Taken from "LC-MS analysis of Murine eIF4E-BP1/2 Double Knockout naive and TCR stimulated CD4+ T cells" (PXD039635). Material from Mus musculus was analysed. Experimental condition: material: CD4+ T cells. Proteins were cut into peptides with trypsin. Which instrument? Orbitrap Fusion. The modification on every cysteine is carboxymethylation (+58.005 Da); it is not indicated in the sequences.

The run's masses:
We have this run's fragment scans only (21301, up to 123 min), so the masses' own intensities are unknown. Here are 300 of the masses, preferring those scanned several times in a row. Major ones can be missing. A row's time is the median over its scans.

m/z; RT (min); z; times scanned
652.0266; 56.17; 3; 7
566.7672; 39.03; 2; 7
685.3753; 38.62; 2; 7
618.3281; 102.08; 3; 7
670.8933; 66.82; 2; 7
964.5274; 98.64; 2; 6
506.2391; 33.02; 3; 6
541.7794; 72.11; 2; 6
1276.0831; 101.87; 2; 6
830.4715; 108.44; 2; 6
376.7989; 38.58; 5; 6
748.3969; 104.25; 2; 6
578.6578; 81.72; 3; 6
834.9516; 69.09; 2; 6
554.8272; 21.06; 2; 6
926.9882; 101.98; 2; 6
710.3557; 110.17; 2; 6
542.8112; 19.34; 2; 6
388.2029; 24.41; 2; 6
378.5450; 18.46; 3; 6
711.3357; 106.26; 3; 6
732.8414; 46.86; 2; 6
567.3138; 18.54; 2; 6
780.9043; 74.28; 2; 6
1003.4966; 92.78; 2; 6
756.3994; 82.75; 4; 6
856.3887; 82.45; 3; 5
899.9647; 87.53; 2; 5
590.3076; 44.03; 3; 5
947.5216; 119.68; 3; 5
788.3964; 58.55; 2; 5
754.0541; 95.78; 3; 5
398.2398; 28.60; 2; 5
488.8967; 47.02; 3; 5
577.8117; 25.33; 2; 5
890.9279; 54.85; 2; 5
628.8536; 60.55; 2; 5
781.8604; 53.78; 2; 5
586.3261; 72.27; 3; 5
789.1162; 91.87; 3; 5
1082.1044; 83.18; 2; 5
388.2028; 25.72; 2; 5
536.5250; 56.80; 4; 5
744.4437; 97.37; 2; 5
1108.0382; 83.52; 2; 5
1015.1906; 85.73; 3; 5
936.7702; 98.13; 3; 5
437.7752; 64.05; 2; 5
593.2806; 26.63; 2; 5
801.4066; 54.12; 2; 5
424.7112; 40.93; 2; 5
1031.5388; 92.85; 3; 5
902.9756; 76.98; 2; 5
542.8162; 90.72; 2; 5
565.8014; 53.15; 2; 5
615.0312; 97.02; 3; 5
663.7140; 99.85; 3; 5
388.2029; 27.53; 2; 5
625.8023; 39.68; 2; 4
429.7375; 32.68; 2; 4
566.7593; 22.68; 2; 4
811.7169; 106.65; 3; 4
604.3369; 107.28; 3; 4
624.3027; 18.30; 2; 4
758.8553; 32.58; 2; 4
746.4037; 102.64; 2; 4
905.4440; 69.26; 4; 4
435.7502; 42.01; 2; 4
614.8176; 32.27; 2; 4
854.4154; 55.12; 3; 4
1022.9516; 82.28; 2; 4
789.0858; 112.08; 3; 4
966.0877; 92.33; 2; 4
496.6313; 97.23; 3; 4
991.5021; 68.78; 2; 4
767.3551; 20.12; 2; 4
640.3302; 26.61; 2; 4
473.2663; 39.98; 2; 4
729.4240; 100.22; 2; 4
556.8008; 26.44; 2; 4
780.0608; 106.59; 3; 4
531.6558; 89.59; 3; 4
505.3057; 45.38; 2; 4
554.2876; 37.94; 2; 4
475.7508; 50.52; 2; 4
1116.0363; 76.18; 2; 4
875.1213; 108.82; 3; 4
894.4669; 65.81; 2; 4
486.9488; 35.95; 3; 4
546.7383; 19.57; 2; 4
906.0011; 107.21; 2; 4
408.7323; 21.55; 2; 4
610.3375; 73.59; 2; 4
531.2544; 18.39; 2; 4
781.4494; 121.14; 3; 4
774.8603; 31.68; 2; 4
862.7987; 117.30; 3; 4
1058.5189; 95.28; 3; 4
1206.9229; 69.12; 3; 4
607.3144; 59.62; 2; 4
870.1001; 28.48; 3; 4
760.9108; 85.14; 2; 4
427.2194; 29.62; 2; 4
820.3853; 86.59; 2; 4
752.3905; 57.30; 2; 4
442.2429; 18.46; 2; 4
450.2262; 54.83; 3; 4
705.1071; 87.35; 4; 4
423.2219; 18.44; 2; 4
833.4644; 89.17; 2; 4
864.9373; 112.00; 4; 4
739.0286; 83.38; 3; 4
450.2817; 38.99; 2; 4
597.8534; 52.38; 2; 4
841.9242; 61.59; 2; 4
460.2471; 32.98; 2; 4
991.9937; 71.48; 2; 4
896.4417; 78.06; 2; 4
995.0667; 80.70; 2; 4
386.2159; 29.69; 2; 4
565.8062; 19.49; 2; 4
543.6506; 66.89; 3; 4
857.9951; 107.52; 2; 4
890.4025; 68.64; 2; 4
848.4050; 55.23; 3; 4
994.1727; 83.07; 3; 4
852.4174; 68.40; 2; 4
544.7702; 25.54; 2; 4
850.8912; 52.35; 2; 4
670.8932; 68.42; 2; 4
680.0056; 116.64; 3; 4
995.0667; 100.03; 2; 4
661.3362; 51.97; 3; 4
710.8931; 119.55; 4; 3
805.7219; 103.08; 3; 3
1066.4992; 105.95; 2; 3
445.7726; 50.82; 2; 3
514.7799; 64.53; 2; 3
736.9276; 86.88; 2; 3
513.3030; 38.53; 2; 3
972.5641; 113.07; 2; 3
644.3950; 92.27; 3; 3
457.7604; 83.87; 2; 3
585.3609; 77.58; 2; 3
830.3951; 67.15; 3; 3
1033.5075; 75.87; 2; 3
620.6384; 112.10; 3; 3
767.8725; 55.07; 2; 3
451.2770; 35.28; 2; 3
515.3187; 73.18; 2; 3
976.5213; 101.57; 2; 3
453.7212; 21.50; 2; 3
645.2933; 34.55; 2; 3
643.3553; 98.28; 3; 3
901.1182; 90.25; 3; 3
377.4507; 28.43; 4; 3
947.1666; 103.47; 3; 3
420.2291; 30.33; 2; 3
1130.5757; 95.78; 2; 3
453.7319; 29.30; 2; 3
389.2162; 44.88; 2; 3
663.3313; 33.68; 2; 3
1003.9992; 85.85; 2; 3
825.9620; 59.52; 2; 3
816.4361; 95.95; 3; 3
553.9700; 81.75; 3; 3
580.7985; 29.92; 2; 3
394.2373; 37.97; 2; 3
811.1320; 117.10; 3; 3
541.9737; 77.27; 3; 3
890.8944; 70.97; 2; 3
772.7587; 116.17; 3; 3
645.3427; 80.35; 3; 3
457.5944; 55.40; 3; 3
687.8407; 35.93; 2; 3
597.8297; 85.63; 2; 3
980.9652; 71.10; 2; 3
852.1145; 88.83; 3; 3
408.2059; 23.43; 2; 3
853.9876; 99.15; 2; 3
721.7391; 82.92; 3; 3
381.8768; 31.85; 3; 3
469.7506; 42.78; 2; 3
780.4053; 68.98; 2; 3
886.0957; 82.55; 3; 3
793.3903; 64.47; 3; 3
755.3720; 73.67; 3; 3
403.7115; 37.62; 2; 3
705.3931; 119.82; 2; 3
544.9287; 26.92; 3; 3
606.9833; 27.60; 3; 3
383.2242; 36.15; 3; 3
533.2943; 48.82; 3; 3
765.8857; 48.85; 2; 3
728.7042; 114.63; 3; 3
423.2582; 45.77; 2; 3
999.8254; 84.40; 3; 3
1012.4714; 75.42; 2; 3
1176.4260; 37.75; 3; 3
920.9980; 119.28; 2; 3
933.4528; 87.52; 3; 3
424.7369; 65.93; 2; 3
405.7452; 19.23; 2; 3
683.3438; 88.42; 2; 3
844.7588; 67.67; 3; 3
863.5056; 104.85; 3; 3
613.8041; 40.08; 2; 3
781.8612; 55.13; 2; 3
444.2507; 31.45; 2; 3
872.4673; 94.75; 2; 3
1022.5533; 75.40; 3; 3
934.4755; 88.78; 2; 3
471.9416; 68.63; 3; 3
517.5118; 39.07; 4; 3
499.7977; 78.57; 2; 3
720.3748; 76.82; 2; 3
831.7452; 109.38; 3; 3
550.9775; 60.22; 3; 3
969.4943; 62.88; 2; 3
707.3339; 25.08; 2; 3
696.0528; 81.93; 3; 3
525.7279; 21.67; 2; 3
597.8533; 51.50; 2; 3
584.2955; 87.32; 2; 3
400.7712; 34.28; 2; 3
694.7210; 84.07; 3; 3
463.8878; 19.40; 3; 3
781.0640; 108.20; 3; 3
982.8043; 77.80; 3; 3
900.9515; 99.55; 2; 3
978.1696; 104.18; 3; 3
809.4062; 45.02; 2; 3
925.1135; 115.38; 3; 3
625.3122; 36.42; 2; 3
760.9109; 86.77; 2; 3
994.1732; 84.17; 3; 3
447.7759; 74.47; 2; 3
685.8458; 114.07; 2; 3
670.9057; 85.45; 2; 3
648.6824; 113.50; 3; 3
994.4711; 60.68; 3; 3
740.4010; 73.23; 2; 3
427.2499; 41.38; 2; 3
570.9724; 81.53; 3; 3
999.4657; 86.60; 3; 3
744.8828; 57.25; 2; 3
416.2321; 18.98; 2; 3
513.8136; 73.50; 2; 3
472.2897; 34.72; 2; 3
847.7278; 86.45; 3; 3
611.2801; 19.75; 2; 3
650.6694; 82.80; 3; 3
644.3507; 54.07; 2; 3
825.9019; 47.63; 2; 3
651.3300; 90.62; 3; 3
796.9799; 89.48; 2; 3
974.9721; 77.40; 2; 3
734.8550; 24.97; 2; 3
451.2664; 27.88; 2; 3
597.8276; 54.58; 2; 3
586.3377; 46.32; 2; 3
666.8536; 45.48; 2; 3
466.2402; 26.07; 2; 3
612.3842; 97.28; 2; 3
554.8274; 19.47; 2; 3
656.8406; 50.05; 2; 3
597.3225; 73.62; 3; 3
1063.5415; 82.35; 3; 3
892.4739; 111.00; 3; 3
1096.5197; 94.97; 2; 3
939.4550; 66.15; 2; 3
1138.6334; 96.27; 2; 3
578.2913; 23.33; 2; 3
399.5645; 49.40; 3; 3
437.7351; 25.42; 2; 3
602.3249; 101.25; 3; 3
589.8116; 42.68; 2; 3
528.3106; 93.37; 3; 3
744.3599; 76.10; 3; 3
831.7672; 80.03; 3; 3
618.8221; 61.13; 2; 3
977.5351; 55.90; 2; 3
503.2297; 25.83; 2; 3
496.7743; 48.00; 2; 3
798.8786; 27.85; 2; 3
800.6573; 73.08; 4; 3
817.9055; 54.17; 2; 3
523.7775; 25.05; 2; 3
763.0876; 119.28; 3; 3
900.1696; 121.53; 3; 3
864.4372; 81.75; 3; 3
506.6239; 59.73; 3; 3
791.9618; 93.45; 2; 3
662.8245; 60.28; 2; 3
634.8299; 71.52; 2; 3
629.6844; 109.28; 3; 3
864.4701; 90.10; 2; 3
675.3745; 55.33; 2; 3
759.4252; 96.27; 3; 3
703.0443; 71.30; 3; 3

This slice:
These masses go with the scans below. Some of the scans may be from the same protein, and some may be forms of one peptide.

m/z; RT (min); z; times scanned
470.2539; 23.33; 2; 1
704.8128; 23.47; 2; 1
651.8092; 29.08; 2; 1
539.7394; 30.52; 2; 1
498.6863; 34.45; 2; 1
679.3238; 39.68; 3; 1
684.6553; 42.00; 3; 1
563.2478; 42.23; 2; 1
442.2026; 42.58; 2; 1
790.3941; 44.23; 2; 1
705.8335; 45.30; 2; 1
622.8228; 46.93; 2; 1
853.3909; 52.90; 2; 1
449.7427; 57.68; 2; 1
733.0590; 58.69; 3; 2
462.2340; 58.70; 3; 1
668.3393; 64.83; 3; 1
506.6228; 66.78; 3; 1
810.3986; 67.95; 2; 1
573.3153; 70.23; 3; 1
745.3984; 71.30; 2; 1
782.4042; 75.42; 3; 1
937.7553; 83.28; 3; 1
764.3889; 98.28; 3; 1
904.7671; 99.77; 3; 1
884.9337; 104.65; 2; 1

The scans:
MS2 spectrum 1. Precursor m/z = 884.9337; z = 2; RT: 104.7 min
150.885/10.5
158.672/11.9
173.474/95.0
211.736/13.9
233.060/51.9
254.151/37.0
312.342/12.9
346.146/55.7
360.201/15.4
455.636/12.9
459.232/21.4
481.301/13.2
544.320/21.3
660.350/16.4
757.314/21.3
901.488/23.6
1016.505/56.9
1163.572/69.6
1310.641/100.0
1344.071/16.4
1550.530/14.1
Possible identities:
#1 ACLIFFDEIDAIGGAR [99%]
Protein: 26S proteasome regulatory subunit 7 (Psmc2, P46471)
Peak annotations:
- 360.20: y4
- 544.32: y6
- 901.49: y9
- 1016.51: y10
- 1163.57: y11
- 1310.64: y12
- 233.06: b2
- 346.15: b3
- 459.23: b4

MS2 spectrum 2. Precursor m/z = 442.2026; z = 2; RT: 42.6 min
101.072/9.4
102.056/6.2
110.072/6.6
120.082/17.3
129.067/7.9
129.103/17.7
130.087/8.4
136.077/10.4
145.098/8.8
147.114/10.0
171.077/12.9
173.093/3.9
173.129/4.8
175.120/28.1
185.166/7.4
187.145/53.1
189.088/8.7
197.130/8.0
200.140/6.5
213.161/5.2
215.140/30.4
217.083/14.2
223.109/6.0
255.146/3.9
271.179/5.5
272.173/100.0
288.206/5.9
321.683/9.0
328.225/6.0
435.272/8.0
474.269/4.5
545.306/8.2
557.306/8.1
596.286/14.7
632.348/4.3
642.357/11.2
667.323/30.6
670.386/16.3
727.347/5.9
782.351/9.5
Possible identities:
#1 TDACFIR [99%]
Protein: 26S proteasome regulatory subunit 7 (Psmc2, P46471)
Peak annotations:
- 175.12: y1
- 288.21: y2
- 435.27: y3
- 596.29: y4
- 667.32: y5
- 782.35: y6
- 217.08: b2
- 271.18: y2-NH3
- 189.09: a2
- 120.08: immonium F

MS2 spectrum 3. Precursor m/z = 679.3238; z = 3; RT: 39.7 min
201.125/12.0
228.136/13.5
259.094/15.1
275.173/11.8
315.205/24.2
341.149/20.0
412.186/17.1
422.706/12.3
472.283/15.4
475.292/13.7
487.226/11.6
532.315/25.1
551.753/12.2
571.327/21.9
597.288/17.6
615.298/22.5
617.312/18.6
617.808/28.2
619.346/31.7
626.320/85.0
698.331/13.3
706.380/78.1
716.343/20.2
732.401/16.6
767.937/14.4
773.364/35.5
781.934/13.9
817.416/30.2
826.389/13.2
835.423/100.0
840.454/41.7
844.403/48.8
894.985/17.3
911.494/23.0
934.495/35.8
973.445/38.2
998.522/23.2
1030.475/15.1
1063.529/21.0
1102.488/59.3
Possible identities:
#1 GHAYSVTGAEEVESSGSLQK [99%]
Protein: Calpain-2 catalytic subunit (Capn2, O08529)
Peak annotations:
- 275.17: y2
- 475.29: y4
- 532.32: y5
- 619.35: y6
- 706.38: y7
- 835.42: y8
- 934.50: y9
- 1063.53: y10
- 615.30: b6
- 716.34: b7
- 773.36: b8
- 844.40: b9
- 422.71: b9²⁺
- 973.45: b10
- 487.23: b10²⁺
- 1102.49: b11
- 551.75: b11²⁺
- 817.42: y8-H2O
- 597.29: b6-H2O
- 698.33: b7-H2O
- 826.39: b9-H2O
- 201.13: VT internal
- 259.09: EE internal

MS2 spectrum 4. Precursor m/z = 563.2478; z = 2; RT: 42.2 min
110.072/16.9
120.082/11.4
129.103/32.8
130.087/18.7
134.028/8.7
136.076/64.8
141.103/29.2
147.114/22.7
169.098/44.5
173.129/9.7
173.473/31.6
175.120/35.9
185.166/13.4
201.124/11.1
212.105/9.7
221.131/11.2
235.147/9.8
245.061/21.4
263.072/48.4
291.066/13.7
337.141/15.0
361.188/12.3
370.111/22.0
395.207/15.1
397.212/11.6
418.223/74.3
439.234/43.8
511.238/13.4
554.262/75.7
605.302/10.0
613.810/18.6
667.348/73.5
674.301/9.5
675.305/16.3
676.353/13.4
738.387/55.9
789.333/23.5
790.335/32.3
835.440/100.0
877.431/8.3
Possible identities:
#1 ECPAIDYTR [99%]
Protein: MOB-like protein phocein (Mob4, Q6PEB6)
Peak annotations:
- 175.12: y1
- 439.23: y3
- 554.26: y4
- 667.35: y5
- 738.39: y6
- 835.44: y7
- 418.22: y7²⁺
- 291.07: b2
- 370.11: b3-H2O
- 263.07: a2
- 141.10: PA-CO internal
- 169.10: PA internal
- 397.21: PAID internal
- 136.08: immonium Y

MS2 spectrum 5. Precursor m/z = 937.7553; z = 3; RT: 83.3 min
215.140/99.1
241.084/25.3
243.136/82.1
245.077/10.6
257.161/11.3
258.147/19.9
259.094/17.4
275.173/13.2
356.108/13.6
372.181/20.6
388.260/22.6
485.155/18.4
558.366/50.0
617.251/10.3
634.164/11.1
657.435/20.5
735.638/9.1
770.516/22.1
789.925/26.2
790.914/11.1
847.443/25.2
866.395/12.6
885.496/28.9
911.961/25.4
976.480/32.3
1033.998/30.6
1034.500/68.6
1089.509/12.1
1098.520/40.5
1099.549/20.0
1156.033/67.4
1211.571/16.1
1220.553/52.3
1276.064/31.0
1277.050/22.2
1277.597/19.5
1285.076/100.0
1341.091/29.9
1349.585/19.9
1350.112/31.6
Possible identities:
#1 LEEEDEDEEDGERGCTFLVGLIQK [99%]
Protein: Calpain-2 catalytic subunit (Capn2, O08529)
Peak annotations:
- 275.17: y2
- 388.26: y3
- 558.37: y5
- 657.44: y6
- 770.52: y7
- 789.93: y14²⁺
- 847.44: y15²⁺
- 911.96: y16²⁺
- 976.48: y17²⁺
- 1034.00: y18²⁺
- 1098.52: y19²⁺
- 1156.03: y20²⁺
- 1220.55: y21²⁺
- 1285.08: y22²⁺
- 243.14: b2
- 372.18: b3
- 257.16: y2-H2O
- 258.15: y2-NH3
- 1089.51: y19-H2O²⁺
- 1276.06: y22-H2O²⁺
- 1341.09: y23-NH3²⁺
- 215.14: a2
- 241.08: EE-H2O internal
- 245.08: ED internal
- 259.09: EE internal
- 1034.50: y18²⁺ iso1

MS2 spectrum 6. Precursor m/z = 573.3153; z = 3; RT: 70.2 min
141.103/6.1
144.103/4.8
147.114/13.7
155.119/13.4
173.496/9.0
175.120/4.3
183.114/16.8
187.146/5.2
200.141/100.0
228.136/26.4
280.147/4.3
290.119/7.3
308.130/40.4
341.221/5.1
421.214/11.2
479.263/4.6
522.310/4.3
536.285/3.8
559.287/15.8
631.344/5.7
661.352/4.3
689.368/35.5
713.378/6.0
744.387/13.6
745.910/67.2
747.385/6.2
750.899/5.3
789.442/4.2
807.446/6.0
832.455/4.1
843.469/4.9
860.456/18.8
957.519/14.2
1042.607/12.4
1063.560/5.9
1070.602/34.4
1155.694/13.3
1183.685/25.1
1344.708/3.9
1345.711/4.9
Possible identities:
#1 NILGGTVFREPIICK [99%]
Protein: Isocitrate dehydrogenase [NADP], mitochondrial (Idh2, P54071)
Peak annotations:
- 147.11: y1
- 308.13: y2
- 421.21: y3
- 1063.56: y8
- 689.37: y12²⁺
- 745.91: y13²⁺
- 228.14: b2
- 341.22: b3
- 290.12: y2-H2O
- 200.14: a2

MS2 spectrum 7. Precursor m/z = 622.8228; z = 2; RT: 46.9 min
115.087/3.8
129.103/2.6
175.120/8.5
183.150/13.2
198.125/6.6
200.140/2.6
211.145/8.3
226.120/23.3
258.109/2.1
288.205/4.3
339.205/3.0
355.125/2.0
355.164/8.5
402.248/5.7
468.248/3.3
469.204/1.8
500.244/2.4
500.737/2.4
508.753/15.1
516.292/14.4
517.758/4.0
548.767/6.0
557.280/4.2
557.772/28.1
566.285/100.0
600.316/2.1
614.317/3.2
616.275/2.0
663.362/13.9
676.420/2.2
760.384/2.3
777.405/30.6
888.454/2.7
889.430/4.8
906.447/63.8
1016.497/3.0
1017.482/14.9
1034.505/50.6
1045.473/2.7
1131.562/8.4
Possible identities:
#1 LPQENFNNLR [99%]
Protein: SH3 domain-binding protein 1 (Sh3bp1, P55194)
Peak annotations:
- 175.12: y1
- 288.21: y2
- 402.25: y3
- 516.29: y4
- 663.36: y5
- 777.41: y6
- 906.45: y7
- 1034.51: y8
- 517.76: y8²⁺
- 1131.56: y9
- 566.29: y9²⁺
- 211.15: b2
- 339.21: b3
- 468.25: b4
- 760.38: y6-NH3
- 889.43: y7-NH3
- 1016.50: y8-H2O
- 1017.48: y8-NH3
- 508.75: y8-H2O²⁺
- 557.28: y9-H2O²⁺
- 557.77: y9-NH3²⁺
- 183.15: a2
- 614.32: p-NH3²⁺
- 198.13: PQ-CO internal
- 226.12: PQ internal
- 258.11: QE internal
- 355.16: PQE internal
- 469.20: PQEN internal
- 616.28: PQENF internal

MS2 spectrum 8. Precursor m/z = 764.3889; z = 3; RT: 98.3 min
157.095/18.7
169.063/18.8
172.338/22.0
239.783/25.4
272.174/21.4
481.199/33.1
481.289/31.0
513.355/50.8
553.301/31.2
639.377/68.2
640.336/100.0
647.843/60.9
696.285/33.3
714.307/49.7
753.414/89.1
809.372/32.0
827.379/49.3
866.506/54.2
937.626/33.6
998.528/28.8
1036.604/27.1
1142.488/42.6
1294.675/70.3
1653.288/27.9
Possible identities:
#1 AVPTGDVEDLPCGLLLSSVGYK [90%]
Protein: NADPH:adrenodoxin oxidoreductase, mitochondrial (Fdxr, Q61578)
Peak annotations:
- 553.30: y5
- 753.41: y7
- 866.51: y8
- 1036.60: y10
- 1294.68: y12
- 647.84: y12²⁺
- 640.34: b7
- 481.29: y9-H2O²⁺

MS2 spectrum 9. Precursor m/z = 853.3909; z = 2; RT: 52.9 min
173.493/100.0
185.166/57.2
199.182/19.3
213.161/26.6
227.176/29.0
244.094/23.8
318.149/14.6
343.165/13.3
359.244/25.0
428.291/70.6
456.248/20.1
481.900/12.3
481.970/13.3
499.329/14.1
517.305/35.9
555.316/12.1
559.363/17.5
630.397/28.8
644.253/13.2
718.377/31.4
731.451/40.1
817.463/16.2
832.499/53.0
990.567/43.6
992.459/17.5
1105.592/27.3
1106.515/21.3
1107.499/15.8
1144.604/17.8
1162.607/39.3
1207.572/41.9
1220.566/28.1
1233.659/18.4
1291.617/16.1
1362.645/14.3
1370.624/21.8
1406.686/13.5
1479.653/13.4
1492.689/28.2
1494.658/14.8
Possible identities:
#1 STFYTCQVSNPVSSK [90%]
Protein: CD48 antigen (Cd48, P18181)
Peak annotations:
- 517.31: y5
- 718.38: y7
- 1106.52: y10
- 1207.57: y11
- 1370.62: y12
- 318.15: b3-H2O

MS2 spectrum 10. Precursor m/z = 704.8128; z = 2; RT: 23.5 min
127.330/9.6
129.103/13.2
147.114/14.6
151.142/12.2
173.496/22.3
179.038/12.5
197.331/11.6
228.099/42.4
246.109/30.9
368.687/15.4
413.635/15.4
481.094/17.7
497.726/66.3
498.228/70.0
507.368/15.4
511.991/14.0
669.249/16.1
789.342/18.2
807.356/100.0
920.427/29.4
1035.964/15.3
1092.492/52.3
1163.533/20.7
Possible identities:
#1 SSAAGDIGEADGSSGK [90%]
Protein: Bromodomain-containing protein 8 (Brd8, Q8R3B7)
Peak annotations:
- 147.11: y1
- 807.36: y9
- 920.43: y10
- 1092.49: y12
- 1163.53: y13
- 246.11: b3
- 129.10: y1-H2O
- 789.34: y9-H2O
- 228.10: b3-H2O

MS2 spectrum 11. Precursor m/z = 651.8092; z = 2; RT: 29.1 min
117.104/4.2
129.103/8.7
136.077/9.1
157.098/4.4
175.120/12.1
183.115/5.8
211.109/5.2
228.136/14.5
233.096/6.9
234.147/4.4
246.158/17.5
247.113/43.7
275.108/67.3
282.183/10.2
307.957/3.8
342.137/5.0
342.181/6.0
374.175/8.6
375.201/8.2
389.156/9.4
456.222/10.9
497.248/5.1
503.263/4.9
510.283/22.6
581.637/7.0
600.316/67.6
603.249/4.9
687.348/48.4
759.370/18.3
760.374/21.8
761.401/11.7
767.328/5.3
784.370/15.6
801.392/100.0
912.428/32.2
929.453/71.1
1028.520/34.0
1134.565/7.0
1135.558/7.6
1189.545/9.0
Possible identities:
#1 LCVQNSPQEAR [99%]
Protein: Cleavage stimulation factor subunit 2 (Cstf2, Q8BIQ5)
Peak annotations:
- 175.12: y1
- 246.16: y2
- 375.20: y3
- 503.26: y4
- 600.32: y5
- 687.35: y6
- 801.39: y7
- 929.45: y8
- 1028.52: y9
- 1189.55: y10
- 275.11: b2
- 374.18: b3
- 784.37: y7-NH3
- 912.43: y8-NH3
- 456.22: y8-H2O²⁺
- 247.11: a2
- 228.14: VQ internal
- 342.18: VQN internal

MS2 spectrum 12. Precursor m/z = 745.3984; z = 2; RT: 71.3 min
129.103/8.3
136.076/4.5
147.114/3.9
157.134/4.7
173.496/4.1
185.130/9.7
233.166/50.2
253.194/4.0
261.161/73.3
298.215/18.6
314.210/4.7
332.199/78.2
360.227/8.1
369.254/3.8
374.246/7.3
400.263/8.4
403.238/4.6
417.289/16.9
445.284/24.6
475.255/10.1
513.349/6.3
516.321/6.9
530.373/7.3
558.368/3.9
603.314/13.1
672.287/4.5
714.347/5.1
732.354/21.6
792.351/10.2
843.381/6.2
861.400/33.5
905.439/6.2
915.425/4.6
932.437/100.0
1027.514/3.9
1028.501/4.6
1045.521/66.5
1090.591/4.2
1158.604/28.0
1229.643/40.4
Possible identities:
#1 FLALLAEEQDVNK [99%]
Protein: SH3 domain-binding protein 1 (Sh3bp1, P55194)
Peak annotations:
- 147.11: y1
- 360.23: y3
- 475.26: y4
- 603.31: y5
- 732.35: y6
- 861.40: y7
- 932.44: y8
- 1045.52: y9
- 1158.60: y10
- 261.16: b2
- 332.20: b3
- 445.28: b4
- 558.37: b5
- 1229.64: b11
- 129.10: y1-H2O
- 714.35: y6-H2O
- 843.38: y7-H2O
- 1027.51: y9-H2O
- 1028.50: y9-NH3
- 233.17: a2
- 417.29: a4
- 530.37: a5
- 157.13: LA-CO internal
- 185.13: LA internal
- 298.22: LAL internal
- 369.25: ALLA internal

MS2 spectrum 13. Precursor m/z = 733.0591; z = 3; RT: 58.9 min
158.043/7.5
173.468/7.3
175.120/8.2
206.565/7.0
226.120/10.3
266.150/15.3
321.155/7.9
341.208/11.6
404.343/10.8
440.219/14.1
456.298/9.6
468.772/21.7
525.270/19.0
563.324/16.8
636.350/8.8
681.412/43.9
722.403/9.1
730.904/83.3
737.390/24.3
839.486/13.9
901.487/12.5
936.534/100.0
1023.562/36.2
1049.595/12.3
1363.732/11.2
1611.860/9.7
Possible identities:
#1 SSPPAPSLPPGSVSPGTPQALPR [90%]
Protein: SH3 domain-binding protein 1 (Sh3bp1, P55194)
Peak annotations:
- 175.12: y1
- 456.30: y4
- 681.41: y6
- 341.21: y6²⁺
- 839.49: y8
- 936.53: y9
- 468.77: y9²⁺
- 1023.56: y10
- 1363.73: y14
- 730.90: y15²⁺
- 440.22: b5
- 737.39: b8
- 226.12: PQ internal
- 266.15: PPA internal
- 525.27: PPGSVS internal
- 563.32: PPAPSL internal

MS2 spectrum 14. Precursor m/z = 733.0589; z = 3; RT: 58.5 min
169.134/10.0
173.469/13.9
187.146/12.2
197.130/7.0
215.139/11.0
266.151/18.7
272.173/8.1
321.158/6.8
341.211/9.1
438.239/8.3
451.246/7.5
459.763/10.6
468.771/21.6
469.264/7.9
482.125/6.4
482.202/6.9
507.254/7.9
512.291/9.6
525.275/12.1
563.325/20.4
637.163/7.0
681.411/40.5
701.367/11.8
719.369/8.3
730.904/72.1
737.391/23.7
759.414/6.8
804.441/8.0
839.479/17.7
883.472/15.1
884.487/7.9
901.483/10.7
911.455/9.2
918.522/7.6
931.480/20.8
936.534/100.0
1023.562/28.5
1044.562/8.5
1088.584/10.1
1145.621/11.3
Same precursor as scan 13 and at about the same time. The peaks in common include scan 13's b8, y6, y6²⁺, y8, y9, y9²⁺, y10 and y15²⁺.
Possible identities:
#1 SSPPAPSLPPGSVSPGTPQALPR [90%]
Protein: SH3 domain-binding protein 1 (Sh3bp1, P55194)
Peak annotations:
- 272.17: y2
- 681.41: y6
- 341.21: y6²⁺
- 839.48: y8
- 936.53: y9
- 468.77: y9²⁺
- 1023.56: y10
- 512.29: y10²⁺
- 730.90: y15²⁺
- 737.39: b8
- 931.48: b10
- 918.52: y9-H2O
- 459.76: y9-H2O²⁺
- 719.37: b8-H2O
- 266.15: PPA internal
- 438.24: PPGSV internal
- 525.28: PPGSVS internal
- 563.33: PPAPSL internal

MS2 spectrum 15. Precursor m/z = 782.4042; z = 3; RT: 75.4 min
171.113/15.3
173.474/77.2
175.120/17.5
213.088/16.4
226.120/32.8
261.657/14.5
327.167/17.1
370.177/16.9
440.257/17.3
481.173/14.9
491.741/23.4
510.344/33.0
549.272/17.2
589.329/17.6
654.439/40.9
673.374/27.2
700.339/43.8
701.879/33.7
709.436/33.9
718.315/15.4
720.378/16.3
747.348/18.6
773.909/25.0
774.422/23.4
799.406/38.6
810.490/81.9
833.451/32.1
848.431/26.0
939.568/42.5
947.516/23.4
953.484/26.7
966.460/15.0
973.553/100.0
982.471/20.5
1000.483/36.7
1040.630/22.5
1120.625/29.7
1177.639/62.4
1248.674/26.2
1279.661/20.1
Possible identities:
#1 TPQICVVGSGPAGFYTAQHLLK [98%]
Protein: NADPH:adrenodoxin oxidoreductase, mitochondrial (Fdxr, Q61578)
Peak annotations:
- 510.34: y4
- 709.44: y6
- 810.49: y7
- 973.55: y8
- 1120.63: y9
- 1177.64: y10
- 589.33: y10²⁺
- 1248.67: y11
- 673.37: y12²⁺
- 701.88: y13²⁺
- 773.91: y15²⁺
- 953.48: y18²⁺
- 327.17: b3
- 440.26: b4
- 700.34: b6
- 799.41: b7
- 1000.48: b10
- 982.47: b10-H2O
- 171.11: a2
- 226.12: PQ internal

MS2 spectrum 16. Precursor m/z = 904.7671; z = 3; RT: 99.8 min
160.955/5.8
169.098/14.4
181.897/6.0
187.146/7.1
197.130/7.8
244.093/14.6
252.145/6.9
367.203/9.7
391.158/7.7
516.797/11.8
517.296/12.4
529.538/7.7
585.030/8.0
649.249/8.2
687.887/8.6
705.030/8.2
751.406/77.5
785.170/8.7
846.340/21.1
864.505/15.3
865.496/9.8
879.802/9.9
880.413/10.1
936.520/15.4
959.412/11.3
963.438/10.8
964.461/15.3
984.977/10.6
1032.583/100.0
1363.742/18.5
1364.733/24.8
Possible identities:
#1 NECLEAGALFQDPSFPALPSSLGYK [90%]
Protein: Calpain-2 catalytic subunit (Capn2, O08529)
Peak annotations:
- 367.20: y3
- 751.41: y7
- 1032.58: y10
- 516.80: y10²⁺
- 1363.74: y13
- 244.09: b2
- 846.34: b8
- 959.41: b9
- 169.10: PA internal
- 517.30: y10²⁺ iso1

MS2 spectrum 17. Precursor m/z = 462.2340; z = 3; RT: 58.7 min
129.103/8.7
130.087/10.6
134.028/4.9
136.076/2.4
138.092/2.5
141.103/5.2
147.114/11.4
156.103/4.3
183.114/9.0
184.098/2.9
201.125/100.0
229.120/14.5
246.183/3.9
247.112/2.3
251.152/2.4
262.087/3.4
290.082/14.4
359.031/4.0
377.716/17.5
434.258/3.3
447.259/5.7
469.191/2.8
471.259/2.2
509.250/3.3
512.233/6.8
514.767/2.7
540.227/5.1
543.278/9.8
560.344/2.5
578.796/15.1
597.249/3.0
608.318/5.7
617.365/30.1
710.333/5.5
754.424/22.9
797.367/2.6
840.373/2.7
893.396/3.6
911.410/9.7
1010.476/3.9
Possible identities:
#1 DLAGCIHGLSNVK [99%]
Protein: Isocitrate dehydrogenase [NADP], mitochondrial (Idh2, P54071)
Peak annotations:
- 147.11: y1
- 246.18: y2
- 447.26: y4
- 560.34: y5
- 617.37: y6
- 754.42: y7
- 377.72: y7²⁺
- 434.26: y8²⁺
- 514.77: y9²⁺
- 543.28: y10²⁺
- 578.80: y11²⁺
- 229.12: b2
- 129.10: y1-H2O
- 130.09: y1-NH3
- 201.13: a2
- 251.15: IH internal
- 290.08: AGC internal
- 469.19: GCIH internal

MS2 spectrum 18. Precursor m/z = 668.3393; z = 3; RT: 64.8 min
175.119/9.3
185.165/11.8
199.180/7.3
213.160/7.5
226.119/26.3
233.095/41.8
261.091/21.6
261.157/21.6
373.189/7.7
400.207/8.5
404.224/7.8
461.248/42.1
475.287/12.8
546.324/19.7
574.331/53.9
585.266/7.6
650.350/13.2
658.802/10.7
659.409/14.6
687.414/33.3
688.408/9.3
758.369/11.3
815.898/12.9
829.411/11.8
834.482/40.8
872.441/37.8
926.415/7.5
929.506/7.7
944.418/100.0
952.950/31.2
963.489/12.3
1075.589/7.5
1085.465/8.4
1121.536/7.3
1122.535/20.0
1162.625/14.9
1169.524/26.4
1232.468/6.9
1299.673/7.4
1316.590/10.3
Possible identities:
#1 RPTEICADPQFIIGGATR [90%]
Protein: Calpain-2 catalytic subunit (Capn2, O08529)
Peak annotations:
- 175.12: y1
- 404.22: y4
- 461.25: y5
- 574.33: y6
- 687.41: y7
- 834.48: y8
- 944.42: b8
- 1169.52: b10
- 585.27: b10²⁺
- 1316.59: b11
- 658.80: b11²⁺
- 815.90: y15-H2O²⁺
- 226.12: PQ internal
- 373.19: PQF internal
Probably co-isolated: VCIDSEHSSDTLLATLNK/3 at m/z 668.66, with b2 261.09, y2 261.16, y4 475.29, y5 546.32, y6 659.41, y11 1162.63, b11 1232.47

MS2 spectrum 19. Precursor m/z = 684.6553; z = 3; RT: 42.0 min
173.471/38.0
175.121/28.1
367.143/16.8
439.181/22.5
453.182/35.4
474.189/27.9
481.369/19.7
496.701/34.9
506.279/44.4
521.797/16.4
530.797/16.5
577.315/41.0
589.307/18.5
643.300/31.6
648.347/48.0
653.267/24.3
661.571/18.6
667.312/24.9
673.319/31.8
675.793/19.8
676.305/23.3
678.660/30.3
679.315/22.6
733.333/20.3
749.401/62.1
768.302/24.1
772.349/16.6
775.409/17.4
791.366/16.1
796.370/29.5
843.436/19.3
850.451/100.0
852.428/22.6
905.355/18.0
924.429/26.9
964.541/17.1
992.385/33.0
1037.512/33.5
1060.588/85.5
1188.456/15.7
Possible identities:
#1 DNHSQADHSPLTTAAPFSR [99%]
Protein: SH3 domain-binding protein 1 (Sh3bp1, P55194)
Peak annotations:
- 175.12: y1
- 506.28: y4
- 577.32: y5
- 648.35: y6
- 749.40: y7
- 850.45: y8
- 1060.59: y10
- 530.80: y10²⁺
- 843.44: y16²⁺
- 367.14: b3
- 653.27: b6
- 768.30: b7
- 905.36: b8
- 453.18: b8²⁺
- 992.39: b9
- 496.70: b9²⁺
- 521.80: y10-H2O²⁺
- 678.66: p-H2O³⁺

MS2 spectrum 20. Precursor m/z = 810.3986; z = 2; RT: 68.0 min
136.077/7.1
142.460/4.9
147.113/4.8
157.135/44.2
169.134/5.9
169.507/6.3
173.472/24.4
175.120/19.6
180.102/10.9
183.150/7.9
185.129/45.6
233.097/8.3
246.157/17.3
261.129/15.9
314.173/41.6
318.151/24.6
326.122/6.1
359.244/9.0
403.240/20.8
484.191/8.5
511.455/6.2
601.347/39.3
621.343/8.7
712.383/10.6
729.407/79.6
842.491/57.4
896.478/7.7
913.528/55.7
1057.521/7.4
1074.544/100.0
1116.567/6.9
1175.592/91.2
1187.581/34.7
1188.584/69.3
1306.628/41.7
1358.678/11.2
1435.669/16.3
Possible identities:
#1 ALEMTCAIQNQLAR [99%]
Protein: SH3 domain-binding protein 1 (Sh3bp1, P55194)
Peak annotations:
- 175.12: y1
- 246.16: y2
- 359.24: y3
- 601.35: y5
- 729.41: y6
- 842.49: y7
- 913.53: y8
- 1074.54: y9
- 1175.59: y10
- 1306.63: y11
- 1435.67: y12
- 185.13: b2
- 314.17: b3
- 712.38: y6-NH3
- 1057.52: y9-NH3
- 157.14: a2
- 233.10: MT internal

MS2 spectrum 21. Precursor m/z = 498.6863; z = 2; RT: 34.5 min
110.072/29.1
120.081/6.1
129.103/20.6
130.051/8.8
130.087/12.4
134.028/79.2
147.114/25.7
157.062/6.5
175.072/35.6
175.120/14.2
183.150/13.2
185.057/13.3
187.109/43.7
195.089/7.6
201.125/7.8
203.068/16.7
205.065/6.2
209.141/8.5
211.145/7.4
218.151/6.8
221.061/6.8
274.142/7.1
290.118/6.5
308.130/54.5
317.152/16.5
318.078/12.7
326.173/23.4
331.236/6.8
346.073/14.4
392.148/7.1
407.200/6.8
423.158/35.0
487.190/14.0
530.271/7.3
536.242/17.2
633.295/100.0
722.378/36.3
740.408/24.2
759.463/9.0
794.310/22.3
Possible identities:
#1 DSCPLDCK [99%]
Protein: Serine/arginine-rich splicing factor 3 (Srsf3, P84104)
Peak annotations:
- 147.11: y1
- 308.13: y2
- 423.16: y3
- 536.24: y4
- 633.30: y5
- 317.15: y5²⁺
- 794.31: y6
- 203.07: b2
- 129.10: y1-H2O
- 130.09: y1-NH3
- 290.12: y2-H2O
- 185.06: b2-H2O
- 346.07: b3-H2O
- 175.07: a2
- 183.15: PL-CO internal
- 211.15: PL internal
- 326.17: PLD internal
- 487.19: CPLD internal

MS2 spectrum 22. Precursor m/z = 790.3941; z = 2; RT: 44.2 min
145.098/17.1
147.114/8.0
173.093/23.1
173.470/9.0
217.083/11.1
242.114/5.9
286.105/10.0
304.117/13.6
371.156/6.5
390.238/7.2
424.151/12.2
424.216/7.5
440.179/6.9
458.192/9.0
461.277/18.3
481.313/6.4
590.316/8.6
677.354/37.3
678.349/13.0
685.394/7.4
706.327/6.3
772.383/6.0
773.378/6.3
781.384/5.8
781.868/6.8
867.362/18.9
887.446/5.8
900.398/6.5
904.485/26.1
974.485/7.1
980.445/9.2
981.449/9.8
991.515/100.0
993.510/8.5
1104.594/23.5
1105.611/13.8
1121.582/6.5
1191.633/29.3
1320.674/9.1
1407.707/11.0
Possible identities:
#1 TASESISNLSEAGSVK [99%]
Protein: CAP-Gly domain-containing linker protein 1 (Clip1, Q922J3)
Peak annotations:
- 147.11: y1
- 390.24: y4
- 461.28: y5
- 590.32: y6
- 677.35: y7
- 904.49: y9
- 991.52: y10
- 1104.59: y11
- 1191.63: y12
- 1320.67: y13
- 1407.71: y14
- 173.09: b2
- 887.45: y9-NH3
- 974.49: y10-NH3
- 242.11: b3-H2O
- 371.16: b4-H2O
- 458.19: b5-H2O
- 145.10: a2
- 781.38: p-H2O²⁺
- 217.08: SE internal
- 286.11: SES-H2O internal
- 304.12: SES internal

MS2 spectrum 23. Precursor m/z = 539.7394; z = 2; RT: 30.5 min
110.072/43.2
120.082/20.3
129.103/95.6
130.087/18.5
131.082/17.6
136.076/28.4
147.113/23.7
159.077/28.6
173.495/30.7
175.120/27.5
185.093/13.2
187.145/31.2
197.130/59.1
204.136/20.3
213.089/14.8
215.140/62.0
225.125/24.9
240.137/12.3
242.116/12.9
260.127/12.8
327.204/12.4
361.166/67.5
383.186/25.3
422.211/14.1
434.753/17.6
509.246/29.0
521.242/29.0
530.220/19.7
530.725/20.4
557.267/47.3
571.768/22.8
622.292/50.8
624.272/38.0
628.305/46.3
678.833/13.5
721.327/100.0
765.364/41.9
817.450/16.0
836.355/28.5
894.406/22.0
Possible identities:
#1 ELDPDSSMGK [99%]
Protein: SH3 domain-binding protein 1 (Sh3bp1, P55194)
Peak annotations:
- 147.11: y1
- 204.14: y2
- 422.21: y4
- 509.25: y5
- 624.27: y6
- 721.33: y7
- 361.17: y7²⁺
- 836.36: y8
- 129.10: y1-H2O
- 130.09: y1-NH3
- 225.13: b2-H2O
- 215.14: a2

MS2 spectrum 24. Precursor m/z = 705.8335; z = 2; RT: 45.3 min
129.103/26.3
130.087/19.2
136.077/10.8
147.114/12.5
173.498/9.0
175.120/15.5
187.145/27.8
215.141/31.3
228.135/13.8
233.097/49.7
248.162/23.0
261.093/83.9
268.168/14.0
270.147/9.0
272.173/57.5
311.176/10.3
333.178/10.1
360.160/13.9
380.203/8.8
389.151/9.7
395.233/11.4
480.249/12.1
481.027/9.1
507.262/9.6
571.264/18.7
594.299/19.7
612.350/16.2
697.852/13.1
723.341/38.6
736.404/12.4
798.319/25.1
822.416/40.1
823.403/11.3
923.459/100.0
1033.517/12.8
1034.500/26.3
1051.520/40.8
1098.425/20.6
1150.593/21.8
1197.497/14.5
Possible identities:
#1 VCVQTVESGAMTK [99%]
Protein: Isocitrate dehydrogenase [NADP], mitochondrial (Idh2, P54071)
Peak annotations:
- 147.11: y1
- 248.16: y2
- 507.26: y5
- 594.30: y6
- 723.34: y7
- 822.42: y8
- 923.46: y9
- 1051.52: y10
- 1150.59: y11
- 261.09: b2
- 360.16: b3
- 129.10: y1-H2O
- 130.09: y1-NH3
- 1033.52: y10-H2O
- 1034.50: y10-NH3
- 571.26: b5-H2O
- 233.10: a2
- 228.14: VQ internal
- 389.15: CVQ internal

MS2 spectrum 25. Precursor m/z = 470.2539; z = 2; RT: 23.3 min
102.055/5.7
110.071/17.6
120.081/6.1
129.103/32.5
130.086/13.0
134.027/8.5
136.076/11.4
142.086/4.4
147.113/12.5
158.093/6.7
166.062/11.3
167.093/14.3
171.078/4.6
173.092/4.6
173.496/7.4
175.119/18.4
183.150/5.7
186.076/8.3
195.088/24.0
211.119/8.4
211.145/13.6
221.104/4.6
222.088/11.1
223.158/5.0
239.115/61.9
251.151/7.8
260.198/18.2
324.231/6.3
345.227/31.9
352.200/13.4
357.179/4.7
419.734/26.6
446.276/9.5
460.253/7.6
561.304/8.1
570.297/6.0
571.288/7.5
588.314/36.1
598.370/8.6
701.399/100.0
Possible identities:
#1 THLQDLGR [99%]
Protein: SH3 domain-binding protein 1 (Sh3bp1, P55194)
Peak annotations:
- 175.12: y1
- 345.23: y3
- 460.25: y4
- 588.31: y5
- 701.40: y6
- 419.73: y7²⁺
- 239.12: b2
- 352.20: b3
- 158.09: y1-NH3
- 570.30: y5-H2O
- 571.29: y5-NH3
- 221.10: b2-H2O
- 211.12: a2
- 223.16: HL-CO internal
- 251.15: HL internal
- 357.18: LQD internal
- 110.07: immonium H

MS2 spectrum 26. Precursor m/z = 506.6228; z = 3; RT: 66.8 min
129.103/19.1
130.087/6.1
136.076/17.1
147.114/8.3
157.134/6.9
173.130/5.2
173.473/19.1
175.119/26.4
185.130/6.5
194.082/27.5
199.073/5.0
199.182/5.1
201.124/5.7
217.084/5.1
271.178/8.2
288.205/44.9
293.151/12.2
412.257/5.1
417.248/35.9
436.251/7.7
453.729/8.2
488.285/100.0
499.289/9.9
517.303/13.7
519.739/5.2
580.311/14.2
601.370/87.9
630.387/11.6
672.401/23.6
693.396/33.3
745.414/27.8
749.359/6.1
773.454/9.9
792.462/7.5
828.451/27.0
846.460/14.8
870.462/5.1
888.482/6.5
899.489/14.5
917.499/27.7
Possible identities:
#1 KSLTSLDTALAELR [99%]
Protein: SH3 domain-binding protein 1 (Sh3bp1, P55194)
Peak annotations:
- 175.12: y1
- 288.21: y2
- 417.25: y3
- 488.29: y4
- 601.37: y5
- 672.40: y6
- 773.45: y7
- 888.48: y8
- 517.30: b5
- 630.39: b6
- 745.41: b7
- 846.46: b8
- 917.50: b9
- 271.18: y2-NH3
- 412.26: b4-H2O
- 499.29: b5-H2O
- 828.45: b8-H2O
- 899.49: b9-H2O
- 157.13: AL-CO internal
- 173.13: SL-CO internal
- 185.13: AL internal
- 199.07: DT-H2O internal
- 201.12: SL internal
- 217.08: DT internal

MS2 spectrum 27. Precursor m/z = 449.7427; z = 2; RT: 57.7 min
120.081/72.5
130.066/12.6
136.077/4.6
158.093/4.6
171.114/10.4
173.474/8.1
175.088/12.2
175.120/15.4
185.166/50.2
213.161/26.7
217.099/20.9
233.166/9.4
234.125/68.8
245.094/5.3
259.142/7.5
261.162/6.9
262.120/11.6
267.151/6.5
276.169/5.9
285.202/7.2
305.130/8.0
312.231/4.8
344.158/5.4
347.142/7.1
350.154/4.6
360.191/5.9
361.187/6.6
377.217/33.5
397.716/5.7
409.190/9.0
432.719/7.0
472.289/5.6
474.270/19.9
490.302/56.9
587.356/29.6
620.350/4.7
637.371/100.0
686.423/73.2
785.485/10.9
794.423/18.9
Possible identities:
#1 NFFLTTR [99%]
Protein: Calpain-2 catalytic subunit (Capn2, O08529)
Peak annotations:
- 175.12: y1
- 276.17: y2
- 377.22: y3
- 490.30: y4
- 637.37: y5
- 262.12: b2
- 409.19: b3
- 158.09: y1-NH3
- 259.14: y2-NH3
- 360.19: y3-NH3
- 472.29: y4-H2O
- 620.35: y5-NH3
- 245.09: b2-NH3
- 234.13: a2
- 233.17: FL-CO internal
- 261.16: FL internal
- 120.08: immonium F

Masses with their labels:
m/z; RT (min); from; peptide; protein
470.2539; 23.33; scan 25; THLQDLGR; Sh3bp1
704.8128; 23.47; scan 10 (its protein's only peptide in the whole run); SSAAGDIGEADGSSGK; Brd8 (rests on one peptide)
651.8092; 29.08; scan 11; LCVQNSPQEAR; Cstf2
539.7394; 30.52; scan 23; ELDPDSSMGK; Sh3bp1
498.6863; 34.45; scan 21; DSCPLDCK; Srsf3
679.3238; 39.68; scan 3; GHAYSVTGAEEVESSGSLQK; Capn2
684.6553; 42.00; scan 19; DNHSQADHSPLTTAAPFSR; Sh3bp1
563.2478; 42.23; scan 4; ECPAIDYTR; Mob4
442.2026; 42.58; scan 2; TDACFIR; Psmc2
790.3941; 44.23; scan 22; TASESISNLSEAGSVK; Clip1
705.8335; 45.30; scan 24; VCVQTVESGAMTK; Idh2
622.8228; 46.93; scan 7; LPQENFNNLR; Sh3bp1
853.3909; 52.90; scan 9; STFYTCQVSNPVSSK; Cd48
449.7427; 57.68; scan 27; NFFLTTR; Capn2
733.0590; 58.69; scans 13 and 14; SSPPAPSLPPGSVSPGTPQALPR; Sh3bp1
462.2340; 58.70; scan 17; DLAGCIHGLSNVK; Idh2
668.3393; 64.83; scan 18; RPTEICADPQFIIGGATR; Capn2
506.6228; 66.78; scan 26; KSLTSLDTALAELR; Sh3bp1
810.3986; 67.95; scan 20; ALEMTCAIQNQLAR; Sh3bp1
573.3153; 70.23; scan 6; NILGGTVFREPIICK; Idh2
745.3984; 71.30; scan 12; FLALLAEEQDVNK; Sh3bp1
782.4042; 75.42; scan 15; TPQICVVGSGPAGFYTAQHLLK; Fdxr
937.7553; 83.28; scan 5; LEEEDEDEEDGERGCTFLVGLIQK; Capn2
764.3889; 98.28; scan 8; AVPTGDVEDLPCGLLLSSVGYK; Fdxr
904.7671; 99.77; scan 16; NECLEAGALFQDPSFPALPSSLGYK; Capn2
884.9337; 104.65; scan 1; ACLIFFDEIDAIGGAR; Psmc2

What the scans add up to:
- Scans 1 and 2: 2 peptides of 26S proteasome regulatory subunit 7 (Psmc2, P46471). These scans cover residues 233-239 and 269-284 of its 433 residues.
- Scans 3, 5, 16, 18 and 27: 5 peptides of Calpain-2 catalytic subunit (Capn2, O08529). These scans cover residues 37-61, 77-94, 261-280, 391-414 and 451-457 of its 700 residues.
- Scans 6, 17 and 24: 3 peptides of Isocitrate dehydrogenase [NADP], mitochondrial (Idh2, P54071). These scans cover residues 141-155 and 401-426 of its 452 residues.
- Scans 7, 12, 13, 14, 19, 20, 23, 25 and 26: 8 peptides of SH3 domain-binding protein 1 (Sh3bp1, P55194). These scans cover residues 87-110, 240-272, 280-287, 391-400, 405-417 and 576-598 of its 680 residues.
- Scans 8 and 15: 2 peptides of NADPH:adrenodoxin oxidoreductase, mitochondrial (Fdxr, Q61578). These scans cover residues 40-61 and 345-366 of its 494 residues.